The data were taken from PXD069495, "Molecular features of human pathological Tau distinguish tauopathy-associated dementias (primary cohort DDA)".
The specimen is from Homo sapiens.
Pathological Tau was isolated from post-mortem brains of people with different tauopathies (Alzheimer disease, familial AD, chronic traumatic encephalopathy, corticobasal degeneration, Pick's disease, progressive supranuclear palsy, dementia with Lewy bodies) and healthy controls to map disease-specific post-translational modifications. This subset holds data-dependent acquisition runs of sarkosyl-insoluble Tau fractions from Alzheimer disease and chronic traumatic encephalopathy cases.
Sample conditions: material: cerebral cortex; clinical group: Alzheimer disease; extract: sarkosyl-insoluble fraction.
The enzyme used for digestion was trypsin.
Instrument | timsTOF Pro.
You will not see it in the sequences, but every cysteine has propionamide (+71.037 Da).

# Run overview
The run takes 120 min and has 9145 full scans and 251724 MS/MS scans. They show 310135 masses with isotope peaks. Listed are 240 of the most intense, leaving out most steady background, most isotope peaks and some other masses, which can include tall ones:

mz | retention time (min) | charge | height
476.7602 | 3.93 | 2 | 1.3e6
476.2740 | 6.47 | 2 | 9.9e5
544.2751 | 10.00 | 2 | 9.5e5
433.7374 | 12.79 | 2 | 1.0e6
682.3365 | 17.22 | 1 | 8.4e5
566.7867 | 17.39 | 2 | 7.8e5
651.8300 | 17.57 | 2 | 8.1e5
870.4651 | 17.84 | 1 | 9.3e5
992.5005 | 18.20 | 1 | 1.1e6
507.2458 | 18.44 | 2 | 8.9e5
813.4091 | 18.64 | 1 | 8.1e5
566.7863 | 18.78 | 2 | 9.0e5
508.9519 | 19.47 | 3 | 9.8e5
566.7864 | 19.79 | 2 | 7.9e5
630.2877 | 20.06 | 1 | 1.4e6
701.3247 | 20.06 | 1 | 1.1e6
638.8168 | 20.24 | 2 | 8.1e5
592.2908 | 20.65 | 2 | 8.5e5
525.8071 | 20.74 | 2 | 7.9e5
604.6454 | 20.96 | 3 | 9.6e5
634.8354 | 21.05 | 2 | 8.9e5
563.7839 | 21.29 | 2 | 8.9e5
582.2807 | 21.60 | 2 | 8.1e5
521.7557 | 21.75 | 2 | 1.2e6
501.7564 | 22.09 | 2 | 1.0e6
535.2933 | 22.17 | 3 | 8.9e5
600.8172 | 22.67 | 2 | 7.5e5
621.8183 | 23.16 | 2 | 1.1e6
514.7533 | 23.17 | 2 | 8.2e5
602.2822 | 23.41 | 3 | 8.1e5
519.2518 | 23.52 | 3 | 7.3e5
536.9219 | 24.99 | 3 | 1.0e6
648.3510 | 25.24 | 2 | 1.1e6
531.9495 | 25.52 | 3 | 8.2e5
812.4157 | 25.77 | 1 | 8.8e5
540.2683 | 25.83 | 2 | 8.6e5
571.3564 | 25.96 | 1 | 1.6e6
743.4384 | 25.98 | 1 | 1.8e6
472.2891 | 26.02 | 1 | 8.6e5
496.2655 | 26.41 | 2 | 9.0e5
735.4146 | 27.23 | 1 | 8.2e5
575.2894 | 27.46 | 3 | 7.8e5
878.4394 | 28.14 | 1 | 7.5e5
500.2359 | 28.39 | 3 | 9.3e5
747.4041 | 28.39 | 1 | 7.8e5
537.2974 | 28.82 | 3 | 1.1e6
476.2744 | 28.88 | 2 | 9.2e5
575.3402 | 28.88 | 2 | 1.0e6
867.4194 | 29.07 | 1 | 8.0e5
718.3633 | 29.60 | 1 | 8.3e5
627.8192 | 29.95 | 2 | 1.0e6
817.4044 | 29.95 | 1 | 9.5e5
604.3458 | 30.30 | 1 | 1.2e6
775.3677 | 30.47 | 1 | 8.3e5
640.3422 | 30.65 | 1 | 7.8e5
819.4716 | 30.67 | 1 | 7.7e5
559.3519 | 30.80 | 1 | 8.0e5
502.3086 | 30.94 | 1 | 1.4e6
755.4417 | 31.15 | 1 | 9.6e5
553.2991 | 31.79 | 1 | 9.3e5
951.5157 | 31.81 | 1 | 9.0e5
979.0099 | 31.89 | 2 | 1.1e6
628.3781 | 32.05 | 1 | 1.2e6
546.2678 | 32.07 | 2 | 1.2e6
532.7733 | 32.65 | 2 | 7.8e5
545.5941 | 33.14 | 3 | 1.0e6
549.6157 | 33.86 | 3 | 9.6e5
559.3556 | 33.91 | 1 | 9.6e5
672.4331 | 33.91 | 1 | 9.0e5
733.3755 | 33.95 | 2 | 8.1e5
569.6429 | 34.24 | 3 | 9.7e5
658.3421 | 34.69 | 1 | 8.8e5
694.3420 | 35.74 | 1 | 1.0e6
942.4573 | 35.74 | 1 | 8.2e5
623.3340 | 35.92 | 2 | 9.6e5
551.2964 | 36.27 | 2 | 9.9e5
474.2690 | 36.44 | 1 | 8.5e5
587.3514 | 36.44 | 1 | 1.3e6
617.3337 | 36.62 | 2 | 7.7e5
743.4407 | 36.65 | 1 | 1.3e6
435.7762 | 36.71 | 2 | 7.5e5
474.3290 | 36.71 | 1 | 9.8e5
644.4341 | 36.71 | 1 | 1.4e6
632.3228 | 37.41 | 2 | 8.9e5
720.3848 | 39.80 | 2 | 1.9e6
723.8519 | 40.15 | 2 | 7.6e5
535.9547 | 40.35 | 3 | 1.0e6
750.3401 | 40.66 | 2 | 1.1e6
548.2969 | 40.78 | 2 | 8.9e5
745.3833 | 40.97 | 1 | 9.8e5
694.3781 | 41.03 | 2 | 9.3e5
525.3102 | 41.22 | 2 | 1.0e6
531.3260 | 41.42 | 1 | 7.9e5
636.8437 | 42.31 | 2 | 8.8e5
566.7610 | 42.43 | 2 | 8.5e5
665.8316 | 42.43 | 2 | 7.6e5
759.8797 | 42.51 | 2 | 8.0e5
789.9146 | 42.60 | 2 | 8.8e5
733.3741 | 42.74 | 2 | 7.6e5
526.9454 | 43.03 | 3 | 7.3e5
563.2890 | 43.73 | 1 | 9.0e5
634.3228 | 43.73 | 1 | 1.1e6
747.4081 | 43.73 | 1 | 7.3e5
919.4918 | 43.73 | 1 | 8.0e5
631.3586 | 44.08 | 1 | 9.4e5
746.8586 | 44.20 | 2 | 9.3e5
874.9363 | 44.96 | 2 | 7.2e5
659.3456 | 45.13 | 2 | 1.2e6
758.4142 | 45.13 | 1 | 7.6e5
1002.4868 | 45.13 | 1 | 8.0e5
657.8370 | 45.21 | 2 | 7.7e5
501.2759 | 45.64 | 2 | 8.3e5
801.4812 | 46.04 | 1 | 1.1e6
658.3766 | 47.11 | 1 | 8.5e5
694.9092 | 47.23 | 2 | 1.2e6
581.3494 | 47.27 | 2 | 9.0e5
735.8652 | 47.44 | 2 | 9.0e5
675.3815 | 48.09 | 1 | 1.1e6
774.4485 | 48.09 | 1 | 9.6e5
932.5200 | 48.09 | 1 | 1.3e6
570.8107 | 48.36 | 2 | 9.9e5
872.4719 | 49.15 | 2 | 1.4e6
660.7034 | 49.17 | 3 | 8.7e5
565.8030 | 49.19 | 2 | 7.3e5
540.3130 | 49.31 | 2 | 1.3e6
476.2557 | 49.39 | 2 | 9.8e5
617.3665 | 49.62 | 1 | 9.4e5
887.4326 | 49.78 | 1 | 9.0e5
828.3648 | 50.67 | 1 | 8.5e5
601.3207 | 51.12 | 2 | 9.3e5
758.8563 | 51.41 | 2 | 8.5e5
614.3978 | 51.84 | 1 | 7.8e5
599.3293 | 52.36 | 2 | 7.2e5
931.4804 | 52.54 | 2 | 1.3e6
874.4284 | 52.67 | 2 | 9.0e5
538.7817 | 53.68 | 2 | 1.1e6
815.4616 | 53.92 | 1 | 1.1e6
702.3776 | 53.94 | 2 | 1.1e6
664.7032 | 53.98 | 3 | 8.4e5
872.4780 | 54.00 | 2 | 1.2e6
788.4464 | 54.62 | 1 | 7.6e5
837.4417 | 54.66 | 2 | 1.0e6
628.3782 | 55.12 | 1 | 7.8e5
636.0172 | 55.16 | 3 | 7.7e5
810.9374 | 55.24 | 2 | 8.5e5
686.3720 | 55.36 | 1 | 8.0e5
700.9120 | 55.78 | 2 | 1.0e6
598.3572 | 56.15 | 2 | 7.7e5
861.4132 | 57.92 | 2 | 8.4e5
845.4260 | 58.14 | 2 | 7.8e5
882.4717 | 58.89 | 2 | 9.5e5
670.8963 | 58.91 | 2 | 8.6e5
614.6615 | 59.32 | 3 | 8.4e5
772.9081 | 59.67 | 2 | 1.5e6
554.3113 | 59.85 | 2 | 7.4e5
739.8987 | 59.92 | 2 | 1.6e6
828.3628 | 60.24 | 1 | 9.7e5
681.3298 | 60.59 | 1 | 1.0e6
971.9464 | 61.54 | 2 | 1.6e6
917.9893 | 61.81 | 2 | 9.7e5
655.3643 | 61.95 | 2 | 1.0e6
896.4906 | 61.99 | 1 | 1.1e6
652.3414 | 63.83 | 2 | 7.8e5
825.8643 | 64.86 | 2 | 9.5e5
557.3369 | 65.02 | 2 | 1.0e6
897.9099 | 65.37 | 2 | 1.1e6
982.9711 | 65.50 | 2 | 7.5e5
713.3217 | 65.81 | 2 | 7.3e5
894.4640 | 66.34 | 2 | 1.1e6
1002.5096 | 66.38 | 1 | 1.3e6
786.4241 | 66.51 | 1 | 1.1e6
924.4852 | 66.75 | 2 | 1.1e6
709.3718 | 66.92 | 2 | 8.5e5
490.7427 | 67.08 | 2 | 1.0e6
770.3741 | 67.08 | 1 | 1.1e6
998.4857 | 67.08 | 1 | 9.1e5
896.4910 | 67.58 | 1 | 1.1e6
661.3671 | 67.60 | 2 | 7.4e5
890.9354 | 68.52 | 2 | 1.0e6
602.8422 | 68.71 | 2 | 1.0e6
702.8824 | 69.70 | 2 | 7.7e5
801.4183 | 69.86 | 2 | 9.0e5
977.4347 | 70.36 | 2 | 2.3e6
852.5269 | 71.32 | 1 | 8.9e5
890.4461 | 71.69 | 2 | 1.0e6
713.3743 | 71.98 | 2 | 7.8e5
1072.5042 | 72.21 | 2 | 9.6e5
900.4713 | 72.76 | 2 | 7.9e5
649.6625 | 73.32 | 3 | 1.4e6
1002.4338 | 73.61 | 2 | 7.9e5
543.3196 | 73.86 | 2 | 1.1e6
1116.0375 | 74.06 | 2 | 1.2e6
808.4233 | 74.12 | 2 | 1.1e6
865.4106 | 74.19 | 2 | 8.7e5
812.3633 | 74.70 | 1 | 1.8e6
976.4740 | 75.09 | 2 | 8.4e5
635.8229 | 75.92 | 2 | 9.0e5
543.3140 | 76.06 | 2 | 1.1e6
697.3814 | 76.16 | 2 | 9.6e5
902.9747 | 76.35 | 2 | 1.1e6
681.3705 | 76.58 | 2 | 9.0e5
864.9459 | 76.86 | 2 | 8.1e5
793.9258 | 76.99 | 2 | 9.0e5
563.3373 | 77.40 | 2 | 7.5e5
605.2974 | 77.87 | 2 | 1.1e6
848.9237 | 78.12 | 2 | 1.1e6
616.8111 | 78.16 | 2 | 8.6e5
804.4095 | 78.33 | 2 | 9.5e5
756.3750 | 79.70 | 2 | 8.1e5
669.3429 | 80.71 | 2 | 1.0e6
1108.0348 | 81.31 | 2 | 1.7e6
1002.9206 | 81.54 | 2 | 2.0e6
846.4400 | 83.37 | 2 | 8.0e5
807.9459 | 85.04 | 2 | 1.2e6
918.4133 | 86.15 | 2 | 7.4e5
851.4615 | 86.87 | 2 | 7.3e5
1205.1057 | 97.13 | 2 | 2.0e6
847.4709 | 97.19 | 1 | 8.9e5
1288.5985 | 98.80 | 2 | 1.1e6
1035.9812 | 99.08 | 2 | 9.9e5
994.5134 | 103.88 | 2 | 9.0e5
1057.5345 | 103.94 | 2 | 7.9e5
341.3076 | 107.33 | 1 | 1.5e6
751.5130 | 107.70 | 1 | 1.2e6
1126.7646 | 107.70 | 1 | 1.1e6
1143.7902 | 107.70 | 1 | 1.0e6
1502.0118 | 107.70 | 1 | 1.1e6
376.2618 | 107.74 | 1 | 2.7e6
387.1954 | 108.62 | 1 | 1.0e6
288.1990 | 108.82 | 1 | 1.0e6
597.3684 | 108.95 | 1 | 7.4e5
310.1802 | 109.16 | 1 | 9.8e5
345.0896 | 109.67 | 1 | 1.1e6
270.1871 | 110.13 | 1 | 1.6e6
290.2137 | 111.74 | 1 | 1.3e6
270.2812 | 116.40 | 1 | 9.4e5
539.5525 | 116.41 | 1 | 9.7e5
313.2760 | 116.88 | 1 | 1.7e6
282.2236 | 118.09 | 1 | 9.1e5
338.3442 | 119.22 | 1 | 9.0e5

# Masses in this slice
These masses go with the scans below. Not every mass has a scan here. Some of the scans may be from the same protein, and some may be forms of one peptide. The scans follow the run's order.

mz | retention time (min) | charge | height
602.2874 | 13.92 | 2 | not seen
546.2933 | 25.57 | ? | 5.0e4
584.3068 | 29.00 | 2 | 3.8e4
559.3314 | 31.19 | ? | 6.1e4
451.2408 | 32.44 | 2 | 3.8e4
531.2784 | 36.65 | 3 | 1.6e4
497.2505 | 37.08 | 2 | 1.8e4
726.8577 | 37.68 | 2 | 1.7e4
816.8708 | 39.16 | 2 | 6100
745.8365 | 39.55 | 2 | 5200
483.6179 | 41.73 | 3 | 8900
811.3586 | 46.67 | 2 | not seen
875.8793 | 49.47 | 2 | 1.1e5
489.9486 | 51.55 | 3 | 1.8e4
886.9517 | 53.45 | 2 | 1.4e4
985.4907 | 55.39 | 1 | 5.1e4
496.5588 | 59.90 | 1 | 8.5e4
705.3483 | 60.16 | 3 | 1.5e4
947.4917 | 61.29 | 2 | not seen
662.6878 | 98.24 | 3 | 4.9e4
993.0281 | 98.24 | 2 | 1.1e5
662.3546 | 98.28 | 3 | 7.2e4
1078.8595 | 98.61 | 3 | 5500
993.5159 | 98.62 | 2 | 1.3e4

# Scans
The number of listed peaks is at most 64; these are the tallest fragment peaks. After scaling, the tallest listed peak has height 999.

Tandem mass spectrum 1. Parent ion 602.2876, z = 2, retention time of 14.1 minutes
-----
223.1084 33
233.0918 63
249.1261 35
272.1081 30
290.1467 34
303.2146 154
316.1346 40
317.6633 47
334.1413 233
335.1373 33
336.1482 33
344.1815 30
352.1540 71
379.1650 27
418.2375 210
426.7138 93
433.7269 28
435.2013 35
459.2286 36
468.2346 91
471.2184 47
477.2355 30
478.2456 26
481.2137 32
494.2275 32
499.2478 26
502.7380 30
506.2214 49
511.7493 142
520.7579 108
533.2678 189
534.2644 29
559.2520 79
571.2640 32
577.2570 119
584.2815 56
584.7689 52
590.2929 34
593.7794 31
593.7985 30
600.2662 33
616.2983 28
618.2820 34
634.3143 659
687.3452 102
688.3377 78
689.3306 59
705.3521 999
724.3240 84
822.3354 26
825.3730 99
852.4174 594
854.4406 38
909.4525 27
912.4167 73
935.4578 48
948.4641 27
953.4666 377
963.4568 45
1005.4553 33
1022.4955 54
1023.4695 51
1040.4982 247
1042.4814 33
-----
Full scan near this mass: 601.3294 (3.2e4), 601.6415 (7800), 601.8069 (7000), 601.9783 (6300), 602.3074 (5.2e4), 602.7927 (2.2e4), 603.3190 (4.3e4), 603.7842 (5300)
Likeliest peptide: YSTFATDDRK (99%)
Source protein: Enoyl-CoA hydratase, mitochondrial (ECHS1, P30084)
Assigned peaks:
303.21: y2
418.24: y3
533.27: y4
634.31: y5
317.66: y5(2+)
705.35: y6
852.42: y7
426.71: y7(2+)
953.47: y8
477.24: y8(2+)
1040.50: y9
520.76: y9(2+)
352.15: b3
616.30: y5-H2O
687.35: y6-H2O
688.34: y6-NH3
935.46: y8-H2O
468.23: y8-H2O(2+)
1022.50: y9-H2O
1023.47: y9-NH3
511.75: y9-H2O(2+)
233.09: b2-H2O
334.14: b3-H2O
481.21: b4-H2O
223.11: a2
593.78: precursor-NH3(2+)

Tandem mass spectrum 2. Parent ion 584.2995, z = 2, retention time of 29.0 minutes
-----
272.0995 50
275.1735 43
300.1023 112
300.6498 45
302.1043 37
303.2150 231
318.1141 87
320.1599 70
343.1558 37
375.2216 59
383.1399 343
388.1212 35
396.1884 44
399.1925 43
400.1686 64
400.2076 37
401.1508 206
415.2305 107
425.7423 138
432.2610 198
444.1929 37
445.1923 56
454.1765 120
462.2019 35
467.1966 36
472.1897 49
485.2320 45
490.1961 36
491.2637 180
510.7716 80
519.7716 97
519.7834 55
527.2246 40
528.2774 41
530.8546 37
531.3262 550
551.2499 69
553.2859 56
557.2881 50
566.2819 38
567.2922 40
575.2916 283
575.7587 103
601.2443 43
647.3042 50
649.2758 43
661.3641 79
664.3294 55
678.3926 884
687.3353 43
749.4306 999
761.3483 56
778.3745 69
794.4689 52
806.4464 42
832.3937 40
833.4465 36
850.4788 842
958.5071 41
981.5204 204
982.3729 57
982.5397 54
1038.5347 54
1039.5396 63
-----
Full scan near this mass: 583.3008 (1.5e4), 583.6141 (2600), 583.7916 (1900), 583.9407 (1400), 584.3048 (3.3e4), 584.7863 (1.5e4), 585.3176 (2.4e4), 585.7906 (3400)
Likeliest peptide: EGMTAFVEKR (99%)
Source protein: Enoyl-CoA hydratase, mitochondrial (ECHS1, P30084)
Assigned peaks:
303.22: y2
432.26: y3
531.33: y4
678.39: y5
749.43: y6
375.22: y6(2+)
850.48: y7
425.74: y7(2+)
981.52: y8
491.26: y8(2+)
1038.53: y9
519.77: y9(2+)
318.11: b3
490.20: b5
415.23: y3-NH3
661.36: y5-NH3
833.45: y7-NH3
510.77: y9-H2O(2+)
300.10: b3-H2O
401.15: b4-H2O
472.19: b5-H2O
462.20: a5
575.29: precursor-H2O(2+)
320.16: TAF internal
1039.54: y9 M+1

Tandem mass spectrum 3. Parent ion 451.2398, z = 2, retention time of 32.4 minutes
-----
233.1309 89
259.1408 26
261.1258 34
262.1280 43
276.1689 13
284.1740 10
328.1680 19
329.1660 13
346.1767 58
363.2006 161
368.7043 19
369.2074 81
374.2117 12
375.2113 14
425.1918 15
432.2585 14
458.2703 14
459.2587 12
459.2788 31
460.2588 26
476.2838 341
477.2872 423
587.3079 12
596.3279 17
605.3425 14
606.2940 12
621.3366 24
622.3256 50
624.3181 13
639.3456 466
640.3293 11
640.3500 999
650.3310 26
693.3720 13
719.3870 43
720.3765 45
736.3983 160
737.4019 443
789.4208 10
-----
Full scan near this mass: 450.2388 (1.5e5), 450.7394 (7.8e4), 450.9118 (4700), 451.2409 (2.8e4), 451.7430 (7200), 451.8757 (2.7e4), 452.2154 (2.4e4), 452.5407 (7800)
Likeliest peptide: no peptide assigned

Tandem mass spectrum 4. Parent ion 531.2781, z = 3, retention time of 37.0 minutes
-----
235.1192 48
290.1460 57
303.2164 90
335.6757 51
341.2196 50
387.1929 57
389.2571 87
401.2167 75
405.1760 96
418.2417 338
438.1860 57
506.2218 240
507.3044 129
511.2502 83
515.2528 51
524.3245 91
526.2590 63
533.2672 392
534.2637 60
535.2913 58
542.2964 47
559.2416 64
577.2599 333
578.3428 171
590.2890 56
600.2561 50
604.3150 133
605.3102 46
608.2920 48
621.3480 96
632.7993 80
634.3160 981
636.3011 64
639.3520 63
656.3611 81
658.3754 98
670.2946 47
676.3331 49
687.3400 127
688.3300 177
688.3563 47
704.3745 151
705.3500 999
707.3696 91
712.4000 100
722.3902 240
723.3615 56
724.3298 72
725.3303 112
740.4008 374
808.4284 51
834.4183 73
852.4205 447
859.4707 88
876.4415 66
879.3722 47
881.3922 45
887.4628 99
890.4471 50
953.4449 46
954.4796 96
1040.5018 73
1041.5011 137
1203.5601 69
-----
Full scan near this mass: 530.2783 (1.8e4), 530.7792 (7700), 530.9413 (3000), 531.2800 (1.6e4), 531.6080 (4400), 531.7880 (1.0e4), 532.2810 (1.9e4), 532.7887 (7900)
Against scan 1, the neutral mass is about 388.25 Da heavier. Shared peaks include that scan's y2, y3, y4, y5, y6, y7 and y9. Moved by the same mass: that scan's b3 to 740.40 (b6 here).
Likeliest peptide: KLFYSTFATDDRK (99%)
Source protein: Enoyl-CoA hydratase, mitochondrial (ECHS1, P30084)
Assigned peaks:
303.22: y2
418.24: y3
533.27: y4
634.32: y5
705.35: y6
852.42: y7
1040.50: y9
1203.56: y10
389.26: b3
639.35: b5
740.40: b6
887.46: b7
723.36: b12(2+)
401.22: y3-NH3
515.25: y4-H2O
687.34: y6-H2O
688.33: y6-NH3
834.42: y7-H2O
535.29: b4-NH3
621.35: b5-H2O
722.39: b6-H2O
636.30: b11-H2O(2+)
712.40: a6
859.47: a7

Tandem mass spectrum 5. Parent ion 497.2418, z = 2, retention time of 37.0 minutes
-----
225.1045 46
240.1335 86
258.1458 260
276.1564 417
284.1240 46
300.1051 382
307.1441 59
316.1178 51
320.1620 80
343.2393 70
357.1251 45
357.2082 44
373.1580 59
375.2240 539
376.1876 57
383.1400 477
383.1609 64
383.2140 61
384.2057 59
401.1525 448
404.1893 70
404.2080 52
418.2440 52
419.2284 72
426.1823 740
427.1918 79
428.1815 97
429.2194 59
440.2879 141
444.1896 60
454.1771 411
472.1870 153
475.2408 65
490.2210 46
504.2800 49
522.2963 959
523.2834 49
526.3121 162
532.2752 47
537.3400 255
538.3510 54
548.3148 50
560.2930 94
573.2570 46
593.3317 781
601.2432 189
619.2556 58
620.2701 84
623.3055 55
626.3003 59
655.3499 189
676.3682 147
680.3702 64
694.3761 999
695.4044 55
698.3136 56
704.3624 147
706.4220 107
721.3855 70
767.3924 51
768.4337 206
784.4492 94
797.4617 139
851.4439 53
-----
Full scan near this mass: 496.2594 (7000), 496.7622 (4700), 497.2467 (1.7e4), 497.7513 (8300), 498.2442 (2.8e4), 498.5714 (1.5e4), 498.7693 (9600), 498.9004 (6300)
Likeliest peptide: (-18.01)-EGMTAFVEK (75%)
Source protein: Enoyl-CoA hydratase, mitochondrial (ECHS1, P30084), if the peptide is right
Assigned peaks:
276.16: y2
375.22: y3
522.30: y4
593.33: y5
694.38: y6
300.11: b3
401.15: b4
472.19: b5
619.26: b6
258.15: y2-H2O
357.21: y3-H2O
504.28: y4-H2O
676.37: y6-H2O
404.21: y7-H2O(2+)
383.14: b4-H2O
454.18: b5-H2O
601.24: b6-H2O
373.16: a4
444.19: a5
320.16: TAF internal
376.19: FVE internal
419.23: TAFV internal

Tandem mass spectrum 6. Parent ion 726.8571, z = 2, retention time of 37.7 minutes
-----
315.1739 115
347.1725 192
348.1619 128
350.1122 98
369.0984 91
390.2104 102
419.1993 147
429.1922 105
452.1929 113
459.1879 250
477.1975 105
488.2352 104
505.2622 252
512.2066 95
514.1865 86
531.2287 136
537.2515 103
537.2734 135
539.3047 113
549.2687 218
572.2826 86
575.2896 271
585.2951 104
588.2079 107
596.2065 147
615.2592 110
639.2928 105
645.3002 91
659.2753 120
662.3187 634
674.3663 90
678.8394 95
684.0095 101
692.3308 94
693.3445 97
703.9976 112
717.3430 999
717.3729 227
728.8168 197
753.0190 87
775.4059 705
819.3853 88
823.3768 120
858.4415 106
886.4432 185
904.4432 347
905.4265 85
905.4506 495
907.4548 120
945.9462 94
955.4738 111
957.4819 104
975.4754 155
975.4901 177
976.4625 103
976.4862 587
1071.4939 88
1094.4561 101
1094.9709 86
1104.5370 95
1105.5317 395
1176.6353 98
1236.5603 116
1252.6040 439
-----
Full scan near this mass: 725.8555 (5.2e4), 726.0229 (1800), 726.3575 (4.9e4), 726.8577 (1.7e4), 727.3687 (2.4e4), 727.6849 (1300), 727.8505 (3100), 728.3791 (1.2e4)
Likeliest peptide: not identified

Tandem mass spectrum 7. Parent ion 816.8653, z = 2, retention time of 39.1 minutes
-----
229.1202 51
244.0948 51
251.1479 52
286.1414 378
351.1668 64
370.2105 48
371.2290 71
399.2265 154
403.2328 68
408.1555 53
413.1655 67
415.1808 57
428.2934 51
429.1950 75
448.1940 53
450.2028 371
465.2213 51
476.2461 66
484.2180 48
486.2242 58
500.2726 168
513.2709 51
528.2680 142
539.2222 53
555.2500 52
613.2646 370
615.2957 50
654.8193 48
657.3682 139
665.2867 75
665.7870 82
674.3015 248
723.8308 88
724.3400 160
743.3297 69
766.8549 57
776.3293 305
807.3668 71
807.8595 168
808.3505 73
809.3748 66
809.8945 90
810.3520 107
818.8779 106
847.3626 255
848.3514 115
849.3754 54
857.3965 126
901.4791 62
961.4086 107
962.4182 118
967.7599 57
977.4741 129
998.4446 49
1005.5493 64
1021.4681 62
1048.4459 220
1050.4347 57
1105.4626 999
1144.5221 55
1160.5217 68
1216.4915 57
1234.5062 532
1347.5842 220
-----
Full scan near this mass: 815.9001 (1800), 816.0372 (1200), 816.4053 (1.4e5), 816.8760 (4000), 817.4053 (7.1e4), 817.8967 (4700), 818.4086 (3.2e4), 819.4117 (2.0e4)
Likeliest peptide: GEVLEGSNAYYCEK (99%)
Source protein: Ubiquitin carboxyl-terminal hydrolase 24 (USP24, Q9UPU5)
Assigned peaks:
450.20: y3
613.26: y4
776.33: y5
847.36: y6
961.41: y7
1048.45: y8
1105.46: y9
1234.51: y10
1347.58: y11
674.30: y11(2+)
723.83: y12(2+)
286.14: b3
399.23: b4
528.27: b5
857.40: b9
1216.49: y10-H2O
665.29: y11-H2O(2+)
665.79: y11-NH3(2+)
371.23: a4
500.27: a5
807.86: precursor-H2O(2+)
808.35: precursor-NH3(2+)
229.12: EV internal
962.42: y7 M+1

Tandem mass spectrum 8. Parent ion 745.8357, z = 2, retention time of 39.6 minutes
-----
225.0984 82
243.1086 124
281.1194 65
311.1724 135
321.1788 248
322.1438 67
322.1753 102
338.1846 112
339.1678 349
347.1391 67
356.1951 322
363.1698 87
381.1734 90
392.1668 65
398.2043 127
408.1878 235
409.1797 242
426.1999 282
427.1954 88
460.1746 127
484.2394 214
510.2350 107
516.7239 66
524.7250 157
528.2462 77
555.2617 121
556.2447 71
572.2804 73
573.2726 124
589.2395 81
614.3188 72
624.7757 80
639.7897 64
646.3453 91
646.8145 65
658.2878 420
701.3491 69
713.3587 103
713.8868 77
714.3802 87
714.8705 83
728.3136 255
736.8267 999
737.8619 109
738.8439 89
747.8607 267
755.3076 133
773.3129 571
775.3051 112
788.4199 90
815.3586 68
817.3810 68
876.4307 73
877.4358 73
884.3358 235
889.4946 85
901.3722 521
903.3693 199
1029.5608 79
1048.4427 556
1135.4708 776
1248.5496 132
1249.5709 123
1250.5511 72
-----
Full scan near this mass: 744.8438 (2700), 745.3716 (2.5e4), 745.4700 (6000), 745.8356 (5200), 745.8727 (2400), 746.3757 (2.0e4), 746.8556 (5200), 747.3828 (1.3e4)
Likeliest peptide: QNLSFQDCYSSK (99%)
Source protein: Enoyl-CoA hydratase, mitochondrial (ECHS1, P30084)
Assigned peaks:
321.18: y3
484.24: y4
658.29: y5
773.31: y6
901.37: y7
1048.44: y8
524.73: y8(2+)
1135.47: y9
1248.55: y10
624.78: y10(2+)
243.11: b2
356.20: b3
755.31: y6-H2O
884.34: y7-NH3
225.10: b2-H2O
338.18: b3-H2O
339.17: b3-NH3
426.20: b4-NH3
572.28: b5-H2O
573.27: b5-NH3
815.36: b7-H2O
736.83: precursor-H2O(2+)

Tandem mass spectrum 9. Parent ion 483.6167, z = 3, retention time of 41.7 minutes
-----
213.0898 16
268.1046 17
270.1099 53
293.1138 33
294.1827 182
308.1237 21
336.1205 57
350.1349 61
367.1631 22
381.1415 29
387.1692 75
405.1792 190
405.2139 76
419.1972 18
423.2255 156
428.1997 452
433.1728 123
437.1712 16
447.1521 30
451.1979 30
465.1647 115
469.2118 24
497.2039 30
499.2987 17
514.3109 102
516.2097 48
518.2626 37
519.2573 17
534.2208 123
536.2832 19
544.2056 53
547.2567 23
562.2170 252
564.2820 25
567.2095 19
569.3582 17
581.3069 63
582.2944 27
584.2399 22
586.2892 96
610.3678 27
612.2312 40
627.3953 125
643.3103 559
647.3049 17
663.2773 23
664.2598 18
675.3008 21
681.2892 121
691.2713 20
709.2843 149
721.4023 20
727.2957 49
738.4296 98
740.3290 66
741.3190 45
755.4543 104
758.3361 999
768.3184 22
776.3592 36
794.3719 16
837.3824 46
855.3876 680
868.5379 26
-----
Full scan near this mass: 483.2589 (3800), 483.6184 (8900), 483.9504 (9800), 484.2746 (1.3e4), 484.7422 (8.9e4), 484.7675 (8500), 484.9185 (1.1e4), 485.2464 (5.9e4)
Likeliest peptide: NNT(-18.01)VGLIQLNRPK (40%)
Source protein: Enoyl-CoA hydratase, mitochondrial (ECHS1, P30084), if the peptide is right
Assigned peaks:
514.31: y4
627.40: y5
755.45: y6
868.54: y7
569.36: y10(2+)
581.31: b6
610.37: y5-NH3
738.43: y6-NH3
451.20: b5-NH3
564.28: b6-NH3

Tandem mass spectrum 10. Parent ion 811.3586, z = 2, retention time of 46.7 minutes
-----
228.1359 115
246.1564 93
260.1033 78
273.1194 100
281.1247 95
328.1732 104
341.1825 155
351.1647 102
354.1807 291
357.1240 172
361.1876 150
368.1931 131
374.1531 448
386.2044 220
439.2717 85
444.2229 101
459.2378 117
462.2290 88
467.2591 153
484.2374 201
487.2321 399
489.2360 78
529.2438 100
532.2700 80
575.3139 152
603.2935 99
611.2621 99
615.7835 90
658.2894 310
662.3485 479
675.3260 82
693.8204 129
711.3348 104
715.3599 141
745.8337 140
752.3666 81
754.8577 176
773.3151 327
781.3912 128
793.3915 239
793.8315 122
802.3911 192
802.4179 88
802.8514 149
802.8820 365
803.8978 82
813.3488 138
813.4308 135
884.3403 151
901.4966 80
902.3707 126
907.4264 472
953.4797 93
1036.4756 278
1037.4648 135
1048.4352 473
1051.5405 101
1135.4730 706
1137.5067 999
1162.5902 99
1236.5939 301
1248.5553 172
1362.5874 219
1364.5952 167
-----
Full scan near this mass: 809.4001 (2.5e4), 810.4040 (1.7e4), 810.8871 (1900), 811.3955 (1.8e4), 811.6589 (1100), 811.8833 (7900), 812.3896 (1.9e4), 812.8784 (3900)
Relative to scan 8, this peptide measures about 131.05 Da heavier. The peaks in common include that scan's y4, y5, y6, y8, y9 and y10. Shifted by that mass: that scan's b2 to 374.15 (b3 here), b3 to 487.23 (b4 here).
Likeliest peptide: MQNLSFQDCYSSK (99%)
Source protein: Enoyl-CoA hydratase, mitochondrial (ECHS1, P30084)
Assigned peaks:
484.24: y4
658.29: y5
773.32: y6
1048.44: y8
1135.47: y9
1248.56: y10
1362.59: y11
745.83: y12(2+)
260.10: b2
374.15: b3
487.23: b4
884.34: y7-NH3
615.78: y10-H2O(2+)
357.12: b3-NH3
459.24: a4
802.85: precursor-NH3(2+)

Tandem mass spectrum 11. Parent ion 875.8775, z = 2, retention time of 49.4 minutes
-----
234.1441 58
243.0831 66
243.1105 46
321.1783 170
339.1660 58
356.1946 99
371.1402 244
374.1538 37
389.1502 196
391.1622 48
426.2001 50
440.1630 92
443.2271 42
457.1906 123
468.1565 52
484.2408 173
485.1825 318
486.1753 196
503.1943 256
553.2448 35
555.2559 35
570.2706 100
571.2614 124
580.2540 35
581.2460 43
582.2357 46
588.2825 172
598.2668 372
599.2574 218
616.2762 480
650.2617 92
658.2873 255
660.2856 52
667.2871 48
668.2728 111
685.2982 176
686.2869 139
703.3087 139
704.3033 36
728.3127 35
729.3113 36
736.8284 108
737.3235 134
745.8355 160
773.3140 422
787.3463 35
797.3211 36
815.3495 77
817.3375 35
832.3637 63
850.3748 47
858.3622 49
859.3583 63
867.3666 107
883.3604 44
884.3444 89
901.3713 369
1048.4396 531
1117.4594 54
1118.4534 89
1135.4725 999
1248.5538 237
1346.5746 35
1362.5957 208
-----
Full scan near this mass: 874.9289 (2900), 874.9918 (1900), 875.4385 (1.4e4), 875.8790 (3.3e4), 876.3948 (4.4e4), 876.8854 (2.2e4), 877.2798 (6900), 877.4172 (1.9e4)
Compared with scan 10, this peptide measures about 129.04 Da heavier. The peaks in common include scan 10's y4, y5, y6, y8, y9, y10, y11 and y12(2+). Shifted by that mass: that scan's b2 to 389.15 (b3 here), b3 to 503.19 (b4 here), b4 to 616.28 (b5 here).
Likeliest peptide: EMQNLSFQDCYSSK (99%)
Source protein: Enoyl-CoA hydratase, mitochondrial (ECHS1, P30084)
Assigned peaks:
234.14: y2
321.18: y3
484.24: y4
658.29: y5
773.31: y6
901.37: y7
1048.44: y8
1135.47: y9
1248.55: y10
1362.60: y11
745.84: y12(2+)
389.15: b3
503.19: b4
616.28: b5
703.31: b6
850.37: b7
883.36: y7-H2O
884.34: y7-NH3
1117.46: y9-H2O
1118.45: y9-NH3
736.83: y12-H2O(2+)
737.32: y12-NH3(2+)
243.08: b2-H2O
371.14: b3-H2O
485.18: b4-H2O
598.27: b5-H2O
599.26: b5-NH3
685.30: b6-H2O
686.29: b6-NH3
832.36: b7-H2O
588.28: a5
867.37: precursor-NH3(2+)
243.11: QN internal
356.19: QNL internal
391.16: FQD internal
443.23: QNLS internal

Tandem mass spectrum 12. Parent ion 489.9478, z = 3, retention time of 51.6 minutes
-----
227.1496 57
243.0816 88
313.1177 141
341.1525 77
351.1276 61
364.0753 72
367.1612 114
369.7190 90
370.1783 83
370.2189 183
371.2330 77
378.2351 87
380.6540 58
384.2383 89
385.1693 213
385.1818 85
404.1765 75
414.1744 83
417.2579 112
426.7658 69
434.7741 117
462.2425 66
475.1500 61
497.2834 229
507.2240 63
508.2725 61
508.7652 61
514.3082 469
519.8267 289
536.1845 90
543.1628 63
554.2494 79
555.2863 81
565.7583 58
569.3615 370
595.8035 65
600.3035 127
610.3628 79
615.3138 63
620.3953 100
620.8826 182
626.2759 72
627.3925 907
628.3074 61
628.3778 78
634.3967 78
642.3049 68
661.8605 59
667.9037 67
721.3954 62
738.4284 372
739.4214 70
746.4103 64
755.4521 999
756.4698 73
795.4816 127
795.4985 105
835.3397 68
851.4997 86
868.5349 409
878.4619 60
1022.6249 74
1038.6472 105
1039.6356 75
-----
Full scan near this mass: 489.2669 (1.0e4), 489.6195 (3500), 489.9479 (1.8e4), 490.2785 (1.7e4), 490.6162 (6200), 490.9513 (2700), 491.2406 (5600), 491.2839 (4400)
Likeliest peptide: NN(+0.98)TVGLIQLNRPK (55%) / N(+0.98)NTVGLIQLNRPK (45%)
Source protein: Enoyl-CoA hydratase, mitochondrial (ECHS1, P30084)
Assigned peaks (best match):
514.31: y4
627.39: y5
755.45: y6
378.24: y6(2+)
868.53: y7
434.77: y7(2+)
1038.65: y9
519.83: y9(2+)
569.36: y10(2+)
600.30: b6
497.28: y4-NH3
610.36: y5-NH3
738.43: y6-NH3
369.72: y6-NH3(2+)
851.50: y7-NH3
313.12: b3-H2O
371.23: TVGL internal
384.24: LNR internal

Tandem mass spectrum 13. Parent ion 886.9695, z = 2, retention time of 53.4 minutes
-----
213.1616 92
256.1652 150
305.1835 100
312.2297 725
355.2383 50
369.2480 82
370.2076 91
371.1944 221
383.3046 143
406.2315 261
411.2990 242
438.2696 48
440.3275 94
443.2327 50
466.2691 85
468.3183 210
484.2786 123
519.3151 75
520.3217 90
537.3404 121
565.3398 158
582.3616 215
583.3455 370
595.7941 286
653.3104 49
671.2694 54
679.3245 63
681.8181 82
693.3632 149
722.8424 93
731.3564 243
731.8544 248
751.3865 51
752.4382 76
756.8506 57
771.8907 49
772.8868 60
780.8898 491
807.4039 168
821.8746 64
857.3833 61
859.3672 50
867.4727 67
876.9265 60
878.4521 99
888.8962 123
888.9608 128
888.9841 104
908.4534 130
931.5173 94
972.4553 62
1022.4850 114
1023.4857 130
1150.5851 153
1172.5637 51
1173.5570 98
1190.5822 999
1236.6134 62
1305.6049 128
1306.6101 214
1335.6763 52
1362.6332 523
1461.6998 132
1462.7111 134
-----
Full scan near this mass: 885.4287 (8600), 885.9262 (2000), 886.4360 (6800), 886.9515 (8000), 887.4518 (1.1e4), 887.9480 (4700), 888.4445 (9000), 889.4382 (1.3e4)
Likeliest peptide: unidentified

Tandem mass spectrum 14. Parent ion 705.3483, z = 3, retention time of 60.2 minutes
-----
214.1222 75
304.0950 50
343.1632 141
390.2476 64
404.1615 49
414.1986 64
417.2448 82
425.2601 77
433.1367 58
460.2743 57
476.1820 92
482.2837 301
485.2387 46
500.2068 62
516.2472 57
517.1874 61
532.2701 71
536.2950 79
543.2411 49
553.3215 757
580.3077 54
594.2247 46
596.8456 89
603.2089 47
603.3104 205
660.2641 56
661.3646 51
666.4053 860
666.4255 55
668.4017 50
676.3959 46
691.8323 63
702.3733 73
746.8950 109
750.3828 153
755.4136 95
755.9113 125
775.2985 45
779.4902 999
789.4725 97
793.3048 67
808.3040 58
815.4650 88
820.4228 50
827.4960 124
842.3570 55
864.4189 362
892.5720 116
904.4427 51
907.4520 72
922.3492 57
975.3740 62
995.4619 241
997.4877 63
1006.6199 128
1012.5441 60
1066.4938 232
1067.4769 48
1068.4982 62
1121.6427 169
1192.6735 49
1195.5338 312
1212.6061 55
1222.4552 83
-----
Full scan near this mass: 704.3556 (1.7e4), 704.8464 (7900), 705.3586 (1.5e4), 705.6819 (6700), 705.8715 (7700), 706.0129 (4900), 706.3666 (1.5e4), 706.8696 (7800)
Likeliest peptide: TAECETSEADNILLAGHLR (99%)
Source protein: Ubiquitin carboxyl-terminal hydrolase 24 (USP24, Q9UPU5)
Assigned peaks:
425.26: y3
482.28: y4
553.32: y5
666.41: y6
779.49: y7
390.25: y7(2+)
892.57: y8
1006.62: y9
1121.64: y10
1192.67: y11
596.85: y11(2+)
661.36: y12(2+)
755.41: y14(2+)
476.18: b4
793.30: b7
922.35: b8
1222.46: b11
536.30: y5-NH3
746.90: y14-NH3(2+)
775.30: b7-H2O
975.37: b9-H2O
304.10: EC internal
433.14: ECE internal
755.91: y14(2+) M+1
Probably mixed in: NVEAMNFADIER [z=2] - b3 343.16, b4 414.20, y3 417.24, y4 532.27, y5 603.31, y6 750.38, y7 864.42, y8 995.46, y9 1066.49

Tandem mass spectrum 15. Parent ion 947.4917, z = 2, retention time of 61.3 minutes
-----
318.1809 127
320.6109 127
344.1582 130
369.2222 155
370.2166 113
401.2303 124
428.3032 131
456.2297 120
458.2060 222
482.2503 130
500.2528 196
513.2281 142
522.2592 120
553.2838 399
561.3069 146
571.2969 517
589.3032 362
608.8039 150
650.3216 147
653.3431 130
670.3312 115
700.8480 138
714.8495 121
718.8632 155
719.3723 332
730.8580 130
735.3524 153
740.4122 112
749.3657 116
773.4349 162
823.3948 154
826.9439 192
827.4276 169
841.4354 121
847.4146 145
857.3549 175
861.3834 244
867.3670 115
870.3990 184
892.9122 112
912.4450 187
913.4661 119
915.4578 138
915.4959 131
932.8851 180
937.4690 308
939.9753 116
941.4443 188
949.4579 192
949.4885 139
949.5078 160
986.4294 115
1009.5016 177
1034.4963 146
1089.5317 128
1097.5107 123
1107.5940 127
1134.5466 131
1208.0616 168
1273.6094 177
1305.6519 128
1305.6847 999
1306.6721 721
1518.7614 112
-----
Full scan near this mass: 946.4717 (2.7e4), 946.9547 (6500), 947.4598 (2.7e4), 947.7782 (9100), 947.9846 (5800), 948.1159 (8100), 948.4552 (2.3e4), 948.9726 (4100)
Likeliest peptide: LTATAMPTVATSVQSPYR (60%)
Source protein: Ubiquitin carboxyl-terminal hydrolase 24 (USP24, Q9UPU5), if the peptide is right
Assigned peaks:
522.26: y4
650.32: y5
937.47: y8
1107.59: y10
1305.68: y12
653.34: y12(2+)
718.86: y13(2+)
589.30: b6
571.30: b6-H2O
561.31: a6

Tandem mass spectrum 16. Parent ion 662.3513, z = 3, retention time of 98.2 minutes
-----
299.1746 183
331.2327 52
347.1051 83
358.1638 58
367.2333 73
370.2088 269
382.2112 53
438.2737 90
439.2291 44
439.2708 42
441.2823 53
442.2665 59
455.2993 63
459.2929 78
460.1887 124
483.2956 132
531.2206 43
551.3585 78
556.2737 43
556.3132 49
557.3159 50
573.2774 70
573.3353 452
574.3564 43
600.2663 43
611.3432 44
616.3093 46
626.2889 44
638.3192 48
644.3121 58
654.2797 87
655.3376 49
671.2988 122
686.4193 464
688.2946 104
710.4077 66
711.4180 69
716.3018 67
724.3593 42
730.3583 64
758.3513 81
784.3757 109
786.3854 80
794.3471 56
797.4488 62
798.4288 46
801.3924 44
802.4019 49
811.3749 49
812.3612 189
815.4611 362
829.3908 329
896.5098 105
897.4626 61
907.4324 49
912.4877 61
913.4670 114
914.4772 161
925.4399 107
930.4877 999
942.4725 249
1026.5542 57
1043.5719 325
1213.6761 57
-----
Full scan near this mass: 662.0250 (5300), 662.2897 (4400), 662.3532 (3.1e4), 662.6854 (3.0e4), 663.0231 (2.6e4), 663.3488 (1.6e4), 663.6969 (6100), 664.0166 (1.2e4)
Likeliest peptide: ALNALCDGLIDELNQALK (99%)
Source protein: Enoyl-CoA hydratase, mitochondrial (ECHS1, P30084)
Assigned peaks:
331.23: y3
459.29: y4
573.34: y5
686.42: y6
815.46: y7
930.49: y8
1043.57: y9
1213.68: y11
299.17: b3
370.21: b4
483.30: b5
829.39: b8
942.47: b9
441.28: y4-H2O
442.27: y4-NH3
556.31: y5-NH3
797.45: y7-H2O
798.43: y7-NH3
913.47: y8-NH3
1026.55: y9-NH3
811.37: b8-H2O
812.36: b8-NH3
925.44: b9-NH3
455.30: a5
801.39: a8
914.48: a9
358.16: IDE internal
460.19: LCDG internal

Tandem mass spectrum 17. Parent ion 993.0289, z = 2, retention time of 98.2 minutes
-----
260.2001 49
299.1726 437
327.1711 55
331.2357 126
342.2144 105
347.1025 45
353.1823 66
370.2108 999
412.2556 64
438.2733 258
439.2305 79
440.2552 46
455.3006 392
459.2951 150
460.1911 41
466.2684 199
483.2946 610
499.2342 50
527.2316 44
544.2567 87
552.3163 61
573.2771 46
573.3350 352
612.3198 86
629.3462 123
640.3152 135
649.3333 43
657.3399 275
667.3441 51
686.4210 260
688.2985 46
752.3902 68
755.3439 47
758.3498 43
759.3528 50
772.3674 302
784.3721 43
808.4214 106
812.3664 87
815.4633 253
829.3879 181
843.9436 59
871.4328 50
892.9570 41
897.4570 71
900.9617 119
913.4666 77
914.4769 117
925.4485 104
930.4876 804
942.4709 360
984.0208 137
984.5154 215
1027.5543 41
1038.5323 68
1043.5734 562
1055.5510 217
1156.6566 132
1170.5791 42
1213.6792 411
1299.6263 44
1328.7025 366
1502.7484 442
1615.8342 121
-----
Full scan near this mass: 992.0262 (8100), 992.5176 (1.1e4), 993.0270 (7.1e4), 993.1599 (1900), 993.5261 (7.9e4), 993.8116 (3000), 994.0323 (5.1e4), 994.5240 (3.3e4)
The same neutral mass as scan 16, in a different charge state and at about the same time. Recurring here: scan 16's y3, y4, y5, y6, y7, y8, y9 and y11.
Likeliest peptide: ALNALCDGLIDELNQALK (99%)
Source protein: Enoyl-CoA hydratase, mitochondrial (ECHS1, P30084)
Assigned peaks:
260.20: y2
331.24: y3
459.30: y4
573.34: y5
686.42: y6
815.46: y7
930.49: y8
1043.57: y9
1156.66: y10
1213.68: y11
1328.70: y12
1502.75: y13
1615.83: y14
808.42: y14(2+)
843.94: y15(2+)
900.96: y16(2+)
299.17: b3
370.21: b4
483.29: b5
657.34: b6
772.37: b7
829.39: b8
942.47: b9
1055.55: b10
1170.58: b11
1299.63: b12
913.47: y8-NH3
353.18: b4-NH3
466.27: b5-NH3
640.32: b6-NH3
755.34: b7-NH3
812.37: b8-NH3
925.45: b9-NH3
1038.53: b10-NH3
342.21: a4
455.30: a5
629.35: a6
914.48: a9
1027.55: a10
984.02: precursor-H2O(2+)
984.52: precursor-NH3(2+)
347.10: CDG internal
412.26: LNAL internal

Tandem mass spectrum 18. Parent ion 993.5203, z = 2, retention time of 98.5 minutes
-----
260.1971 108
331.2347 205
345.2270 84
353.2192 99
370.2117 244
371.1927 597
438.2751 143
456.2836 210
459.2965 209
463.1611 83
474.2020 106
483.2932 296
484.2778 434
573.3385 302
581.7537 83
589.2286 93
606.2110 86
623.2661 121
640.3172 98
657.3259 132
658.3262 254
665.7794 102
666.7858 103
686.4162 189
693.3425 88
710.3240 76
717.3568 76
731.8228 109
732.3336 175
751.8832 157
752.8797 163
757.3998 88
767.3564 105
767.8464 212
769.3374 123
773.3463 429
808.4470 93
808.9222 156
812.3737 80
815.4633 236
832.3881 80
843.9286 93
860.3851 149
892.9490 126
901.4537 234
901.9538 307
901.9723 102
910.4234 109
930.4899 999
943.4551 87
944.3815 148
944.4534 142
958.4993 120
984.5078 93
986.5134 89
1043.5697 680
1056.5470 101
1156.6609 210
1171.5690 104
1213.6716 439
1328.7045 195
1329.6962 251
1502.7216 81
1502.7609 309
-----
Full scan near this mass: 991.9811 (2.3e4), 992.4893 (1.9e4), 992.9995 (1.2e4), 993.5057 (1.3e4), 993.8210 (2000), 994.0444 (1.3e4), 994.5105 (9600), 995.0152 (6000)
Relative to scan 17, this peptide measures about 0.98 Da heavier. The peaks in common include that scan's y7, y8, y9, y10, y11, y12, y13 and y15(2+). Shifted by that mass: that scan's b4 to 371.19, b5 to 484.28, b6 to 658.33, b7 to 773.35, b9 to 943.46.
Likeliest peptide: ALN(+0.98)ALCDGLIDELNQALK (95%)
Source protein: Enoyl-CoA hydratase, mitochondrial (ECHS1, P30084)
Assigned peaks:
260.20: y2
331.23: y3
459.30: y4
573.34: y5
686.42: y6
815.46: y7
930.49: y8
1043.57: y9
1156.66: y10
1213.67: y11
1328.70: y12
1502.76: y13
751.88: y13(2+)
843.93: y15(2+)
901.45: y16(2+)
371.19: b4
484.28: b5
658.33: b6
773.35: b7
943.46: b9
1056.55: b10
1171.57: b11
892.95: y16-NH3(2+)
640.32: b6-H2O
812.37: b8-H2O
456.28: a5
984.51: precursor-H2O(2+)
474.20: N(+0.98)ALC internal
901.95: y16(2+) M+1

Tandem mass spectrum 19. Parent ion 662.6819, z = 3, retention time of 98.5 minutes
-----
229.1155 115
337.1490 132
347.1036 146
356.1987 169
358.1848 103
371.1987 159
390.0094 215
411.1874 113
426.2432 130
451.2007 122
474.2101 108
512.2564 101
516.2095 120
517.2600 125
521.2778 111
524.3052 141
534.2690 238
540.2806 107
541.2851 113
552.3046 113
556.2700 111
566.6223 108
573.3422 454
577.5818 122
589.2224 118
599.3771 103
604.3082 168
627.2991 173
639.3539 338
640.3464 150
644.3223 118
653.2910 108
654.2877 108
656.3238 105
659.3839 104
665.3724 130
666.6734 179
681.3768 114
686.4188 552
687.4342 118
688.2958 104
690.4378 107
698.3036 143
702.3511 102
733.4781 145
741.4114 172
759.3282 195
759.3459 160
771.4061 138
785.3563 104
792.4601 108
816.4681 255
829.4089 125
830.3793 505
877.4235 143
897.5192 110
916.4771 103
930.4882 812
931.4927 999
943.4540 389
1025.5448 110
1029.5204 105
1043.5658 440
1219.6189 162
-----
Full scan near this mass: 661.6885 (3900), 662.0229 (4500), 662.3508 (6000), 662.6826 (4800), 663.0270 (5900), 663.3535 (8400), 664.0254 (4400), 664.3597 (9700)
Same neutral mass as scan 18, in a different charge state and at about the same time. Shared peaks include scan 18's b4, b9, y5, y6, y8 and y9.
Likeliest peptide: ALN(+0.98)ALCDGLIDELNQALK (85%)
Source protein: Enoyl-CoA hydratase, mitochondrial (ECHS1, P30084)
Assigned peaks:
573.34: y5
686.42: y6
930.49: y8
1043.57: y9
371.20: b4
830.38: b8
943.45: b9
1025.54: y9-H2O
347.10: CDG internal

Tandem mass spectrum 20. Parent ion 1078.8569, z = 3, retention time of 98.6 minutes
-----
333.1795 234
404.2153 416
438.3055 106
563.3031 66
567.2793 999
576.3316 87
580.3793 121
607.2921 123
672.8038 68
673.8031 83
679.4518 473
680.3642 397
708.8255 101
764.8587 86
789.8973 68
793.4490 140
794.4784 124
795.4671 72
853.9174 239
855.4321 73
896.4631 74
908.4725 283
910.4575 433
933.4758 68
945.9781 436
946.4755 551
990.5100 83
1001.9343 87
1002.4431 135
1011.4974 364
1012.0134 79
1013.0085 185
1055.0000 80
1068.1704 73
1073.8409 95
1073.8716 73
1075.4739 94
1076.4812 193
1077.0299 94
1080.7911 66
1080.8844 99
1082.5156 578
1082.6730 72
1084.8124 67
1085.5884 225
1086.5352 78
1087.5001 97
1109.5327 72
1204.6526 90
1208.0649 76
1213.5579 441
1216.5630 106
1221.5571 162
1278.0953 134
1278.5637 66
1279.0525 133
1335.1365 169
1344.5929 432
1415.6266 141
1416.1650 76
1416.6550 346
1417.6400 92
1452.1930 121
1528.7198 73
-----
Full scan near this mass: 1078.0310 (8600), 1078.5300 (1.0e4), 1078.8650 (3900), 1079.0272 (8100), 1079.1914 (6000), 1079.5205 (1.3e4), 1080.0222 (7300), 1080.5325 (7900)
Likeliest peptide: KPVIAAVN(+0.98)GYAFGGGCELAMMCDIIYAGEK (98%)
Source protein: Enoyl-CoA hydratase, mitochondrial (ECHS1, P30084)
Assigned peaks:
333.18: y3
404.22: y4
567.28: y5
680.36: y6
793.45: y7
908.47: y8
1082.52: y9
1213.56: y10
607.29: y10(2+)
1344.59: y11
672.80: y11(2+)
1415.63: y12
1528.72: y13
764.86: y13(2+)
1001.93: y18(2+)
1075.47: y19(2+)
1278.56: y23(2+)
438.31: b4
580.38: b6
679.45: b7
794.48: b8
1085.59: b11
853.92: b17(2+)
910.46: b18(2+)
945.98: b19(2+)
1011.50: b20(2+)
1077.03: b21(2+)
1221.56: b23(2+)
1278.10: b24(2+)
1416.17: b26(2+)
946.48: b19(2+) M+1
1002.44: y18(2+) M+1

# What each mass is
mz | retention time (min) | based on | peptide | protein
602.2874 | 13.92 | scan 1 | YSTFATDDRK | ECHS1
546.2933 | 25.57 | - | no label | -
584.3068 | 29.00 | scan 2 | EGMTAFVEKR | ECHS1
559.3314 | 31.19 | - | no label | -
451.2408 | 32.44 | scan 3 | no label | -
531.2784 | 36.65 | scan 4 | KLFYSTFATDDRK | ECHS1
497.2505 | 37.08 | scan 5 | (-18.01)-EGMTAFVEK (uncertain) | ECHS1, if the peptide is right
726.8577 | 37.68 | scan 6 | no label | -
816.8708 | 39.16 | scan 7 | GEVLEGSNAYYCEK | USP24
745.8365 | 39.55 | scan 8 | QNLSFQDCYSSK | ECHS1
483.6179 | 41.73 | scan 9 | NNT(-18.01)VGLIQLNRPK (only a guess) | ECHS1, if the peptide is right
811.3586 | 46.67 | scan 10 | MQNLSFQDCYSSK | ECHS1
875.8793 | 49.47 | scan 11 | EMQNLSFQDCYSSK | ECHS1
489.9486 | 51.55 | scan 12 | NN(+0.98)TVGLIQLNRPK (site uncertain) | ECHS1
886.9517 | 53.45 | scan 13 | no label | -
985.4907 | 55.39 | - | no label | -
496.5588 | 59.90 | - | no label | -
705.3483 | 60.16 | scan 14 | TAECETSEADNILLAGHLR | USP24
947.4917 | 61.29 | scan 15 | LTATAMPTVATSVQSPYR (uncertain) | USP24, if the peptide is right
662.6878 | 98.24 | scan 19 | ALN(+0.98)ALCDGLIDELNQALK | ECHS1
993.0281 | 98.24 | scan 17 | ALNALCDGLIDELNQALK | ECHS1
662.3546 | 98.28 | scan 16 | ALNALCDGLIDELNQALK | ECHS1
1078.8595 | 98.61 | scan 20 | KPVIAAVN(+0.98)GYAFGGGCELAMMCDIIYAGEK | ECHS1
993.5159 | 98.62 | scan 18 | ALN(+0.98)ALCDGLIDELNQALK | ECHS1

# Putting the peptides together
- Scans 1, 2, 4, 8, 10, 11, 12, 16, 17, 18, 19 and 20: 9 peptides of Enoyl-CoA hydratase, mitochondrial (ECHS1, P30084). These scans cover residues 44-74, 102-115, 128-157 and 261-283 of its 290 residues. Scans 5 and 9 may belong here too.
- Scans 7 and 14: 2 peptides of Ubiquitin carboxyl-terminal hydrolase 24 (USP24, Q9UPU5). These scans cover residues 1553-1571 and 1848-1861 of its 2620 residues. Scan 15 may belong here too.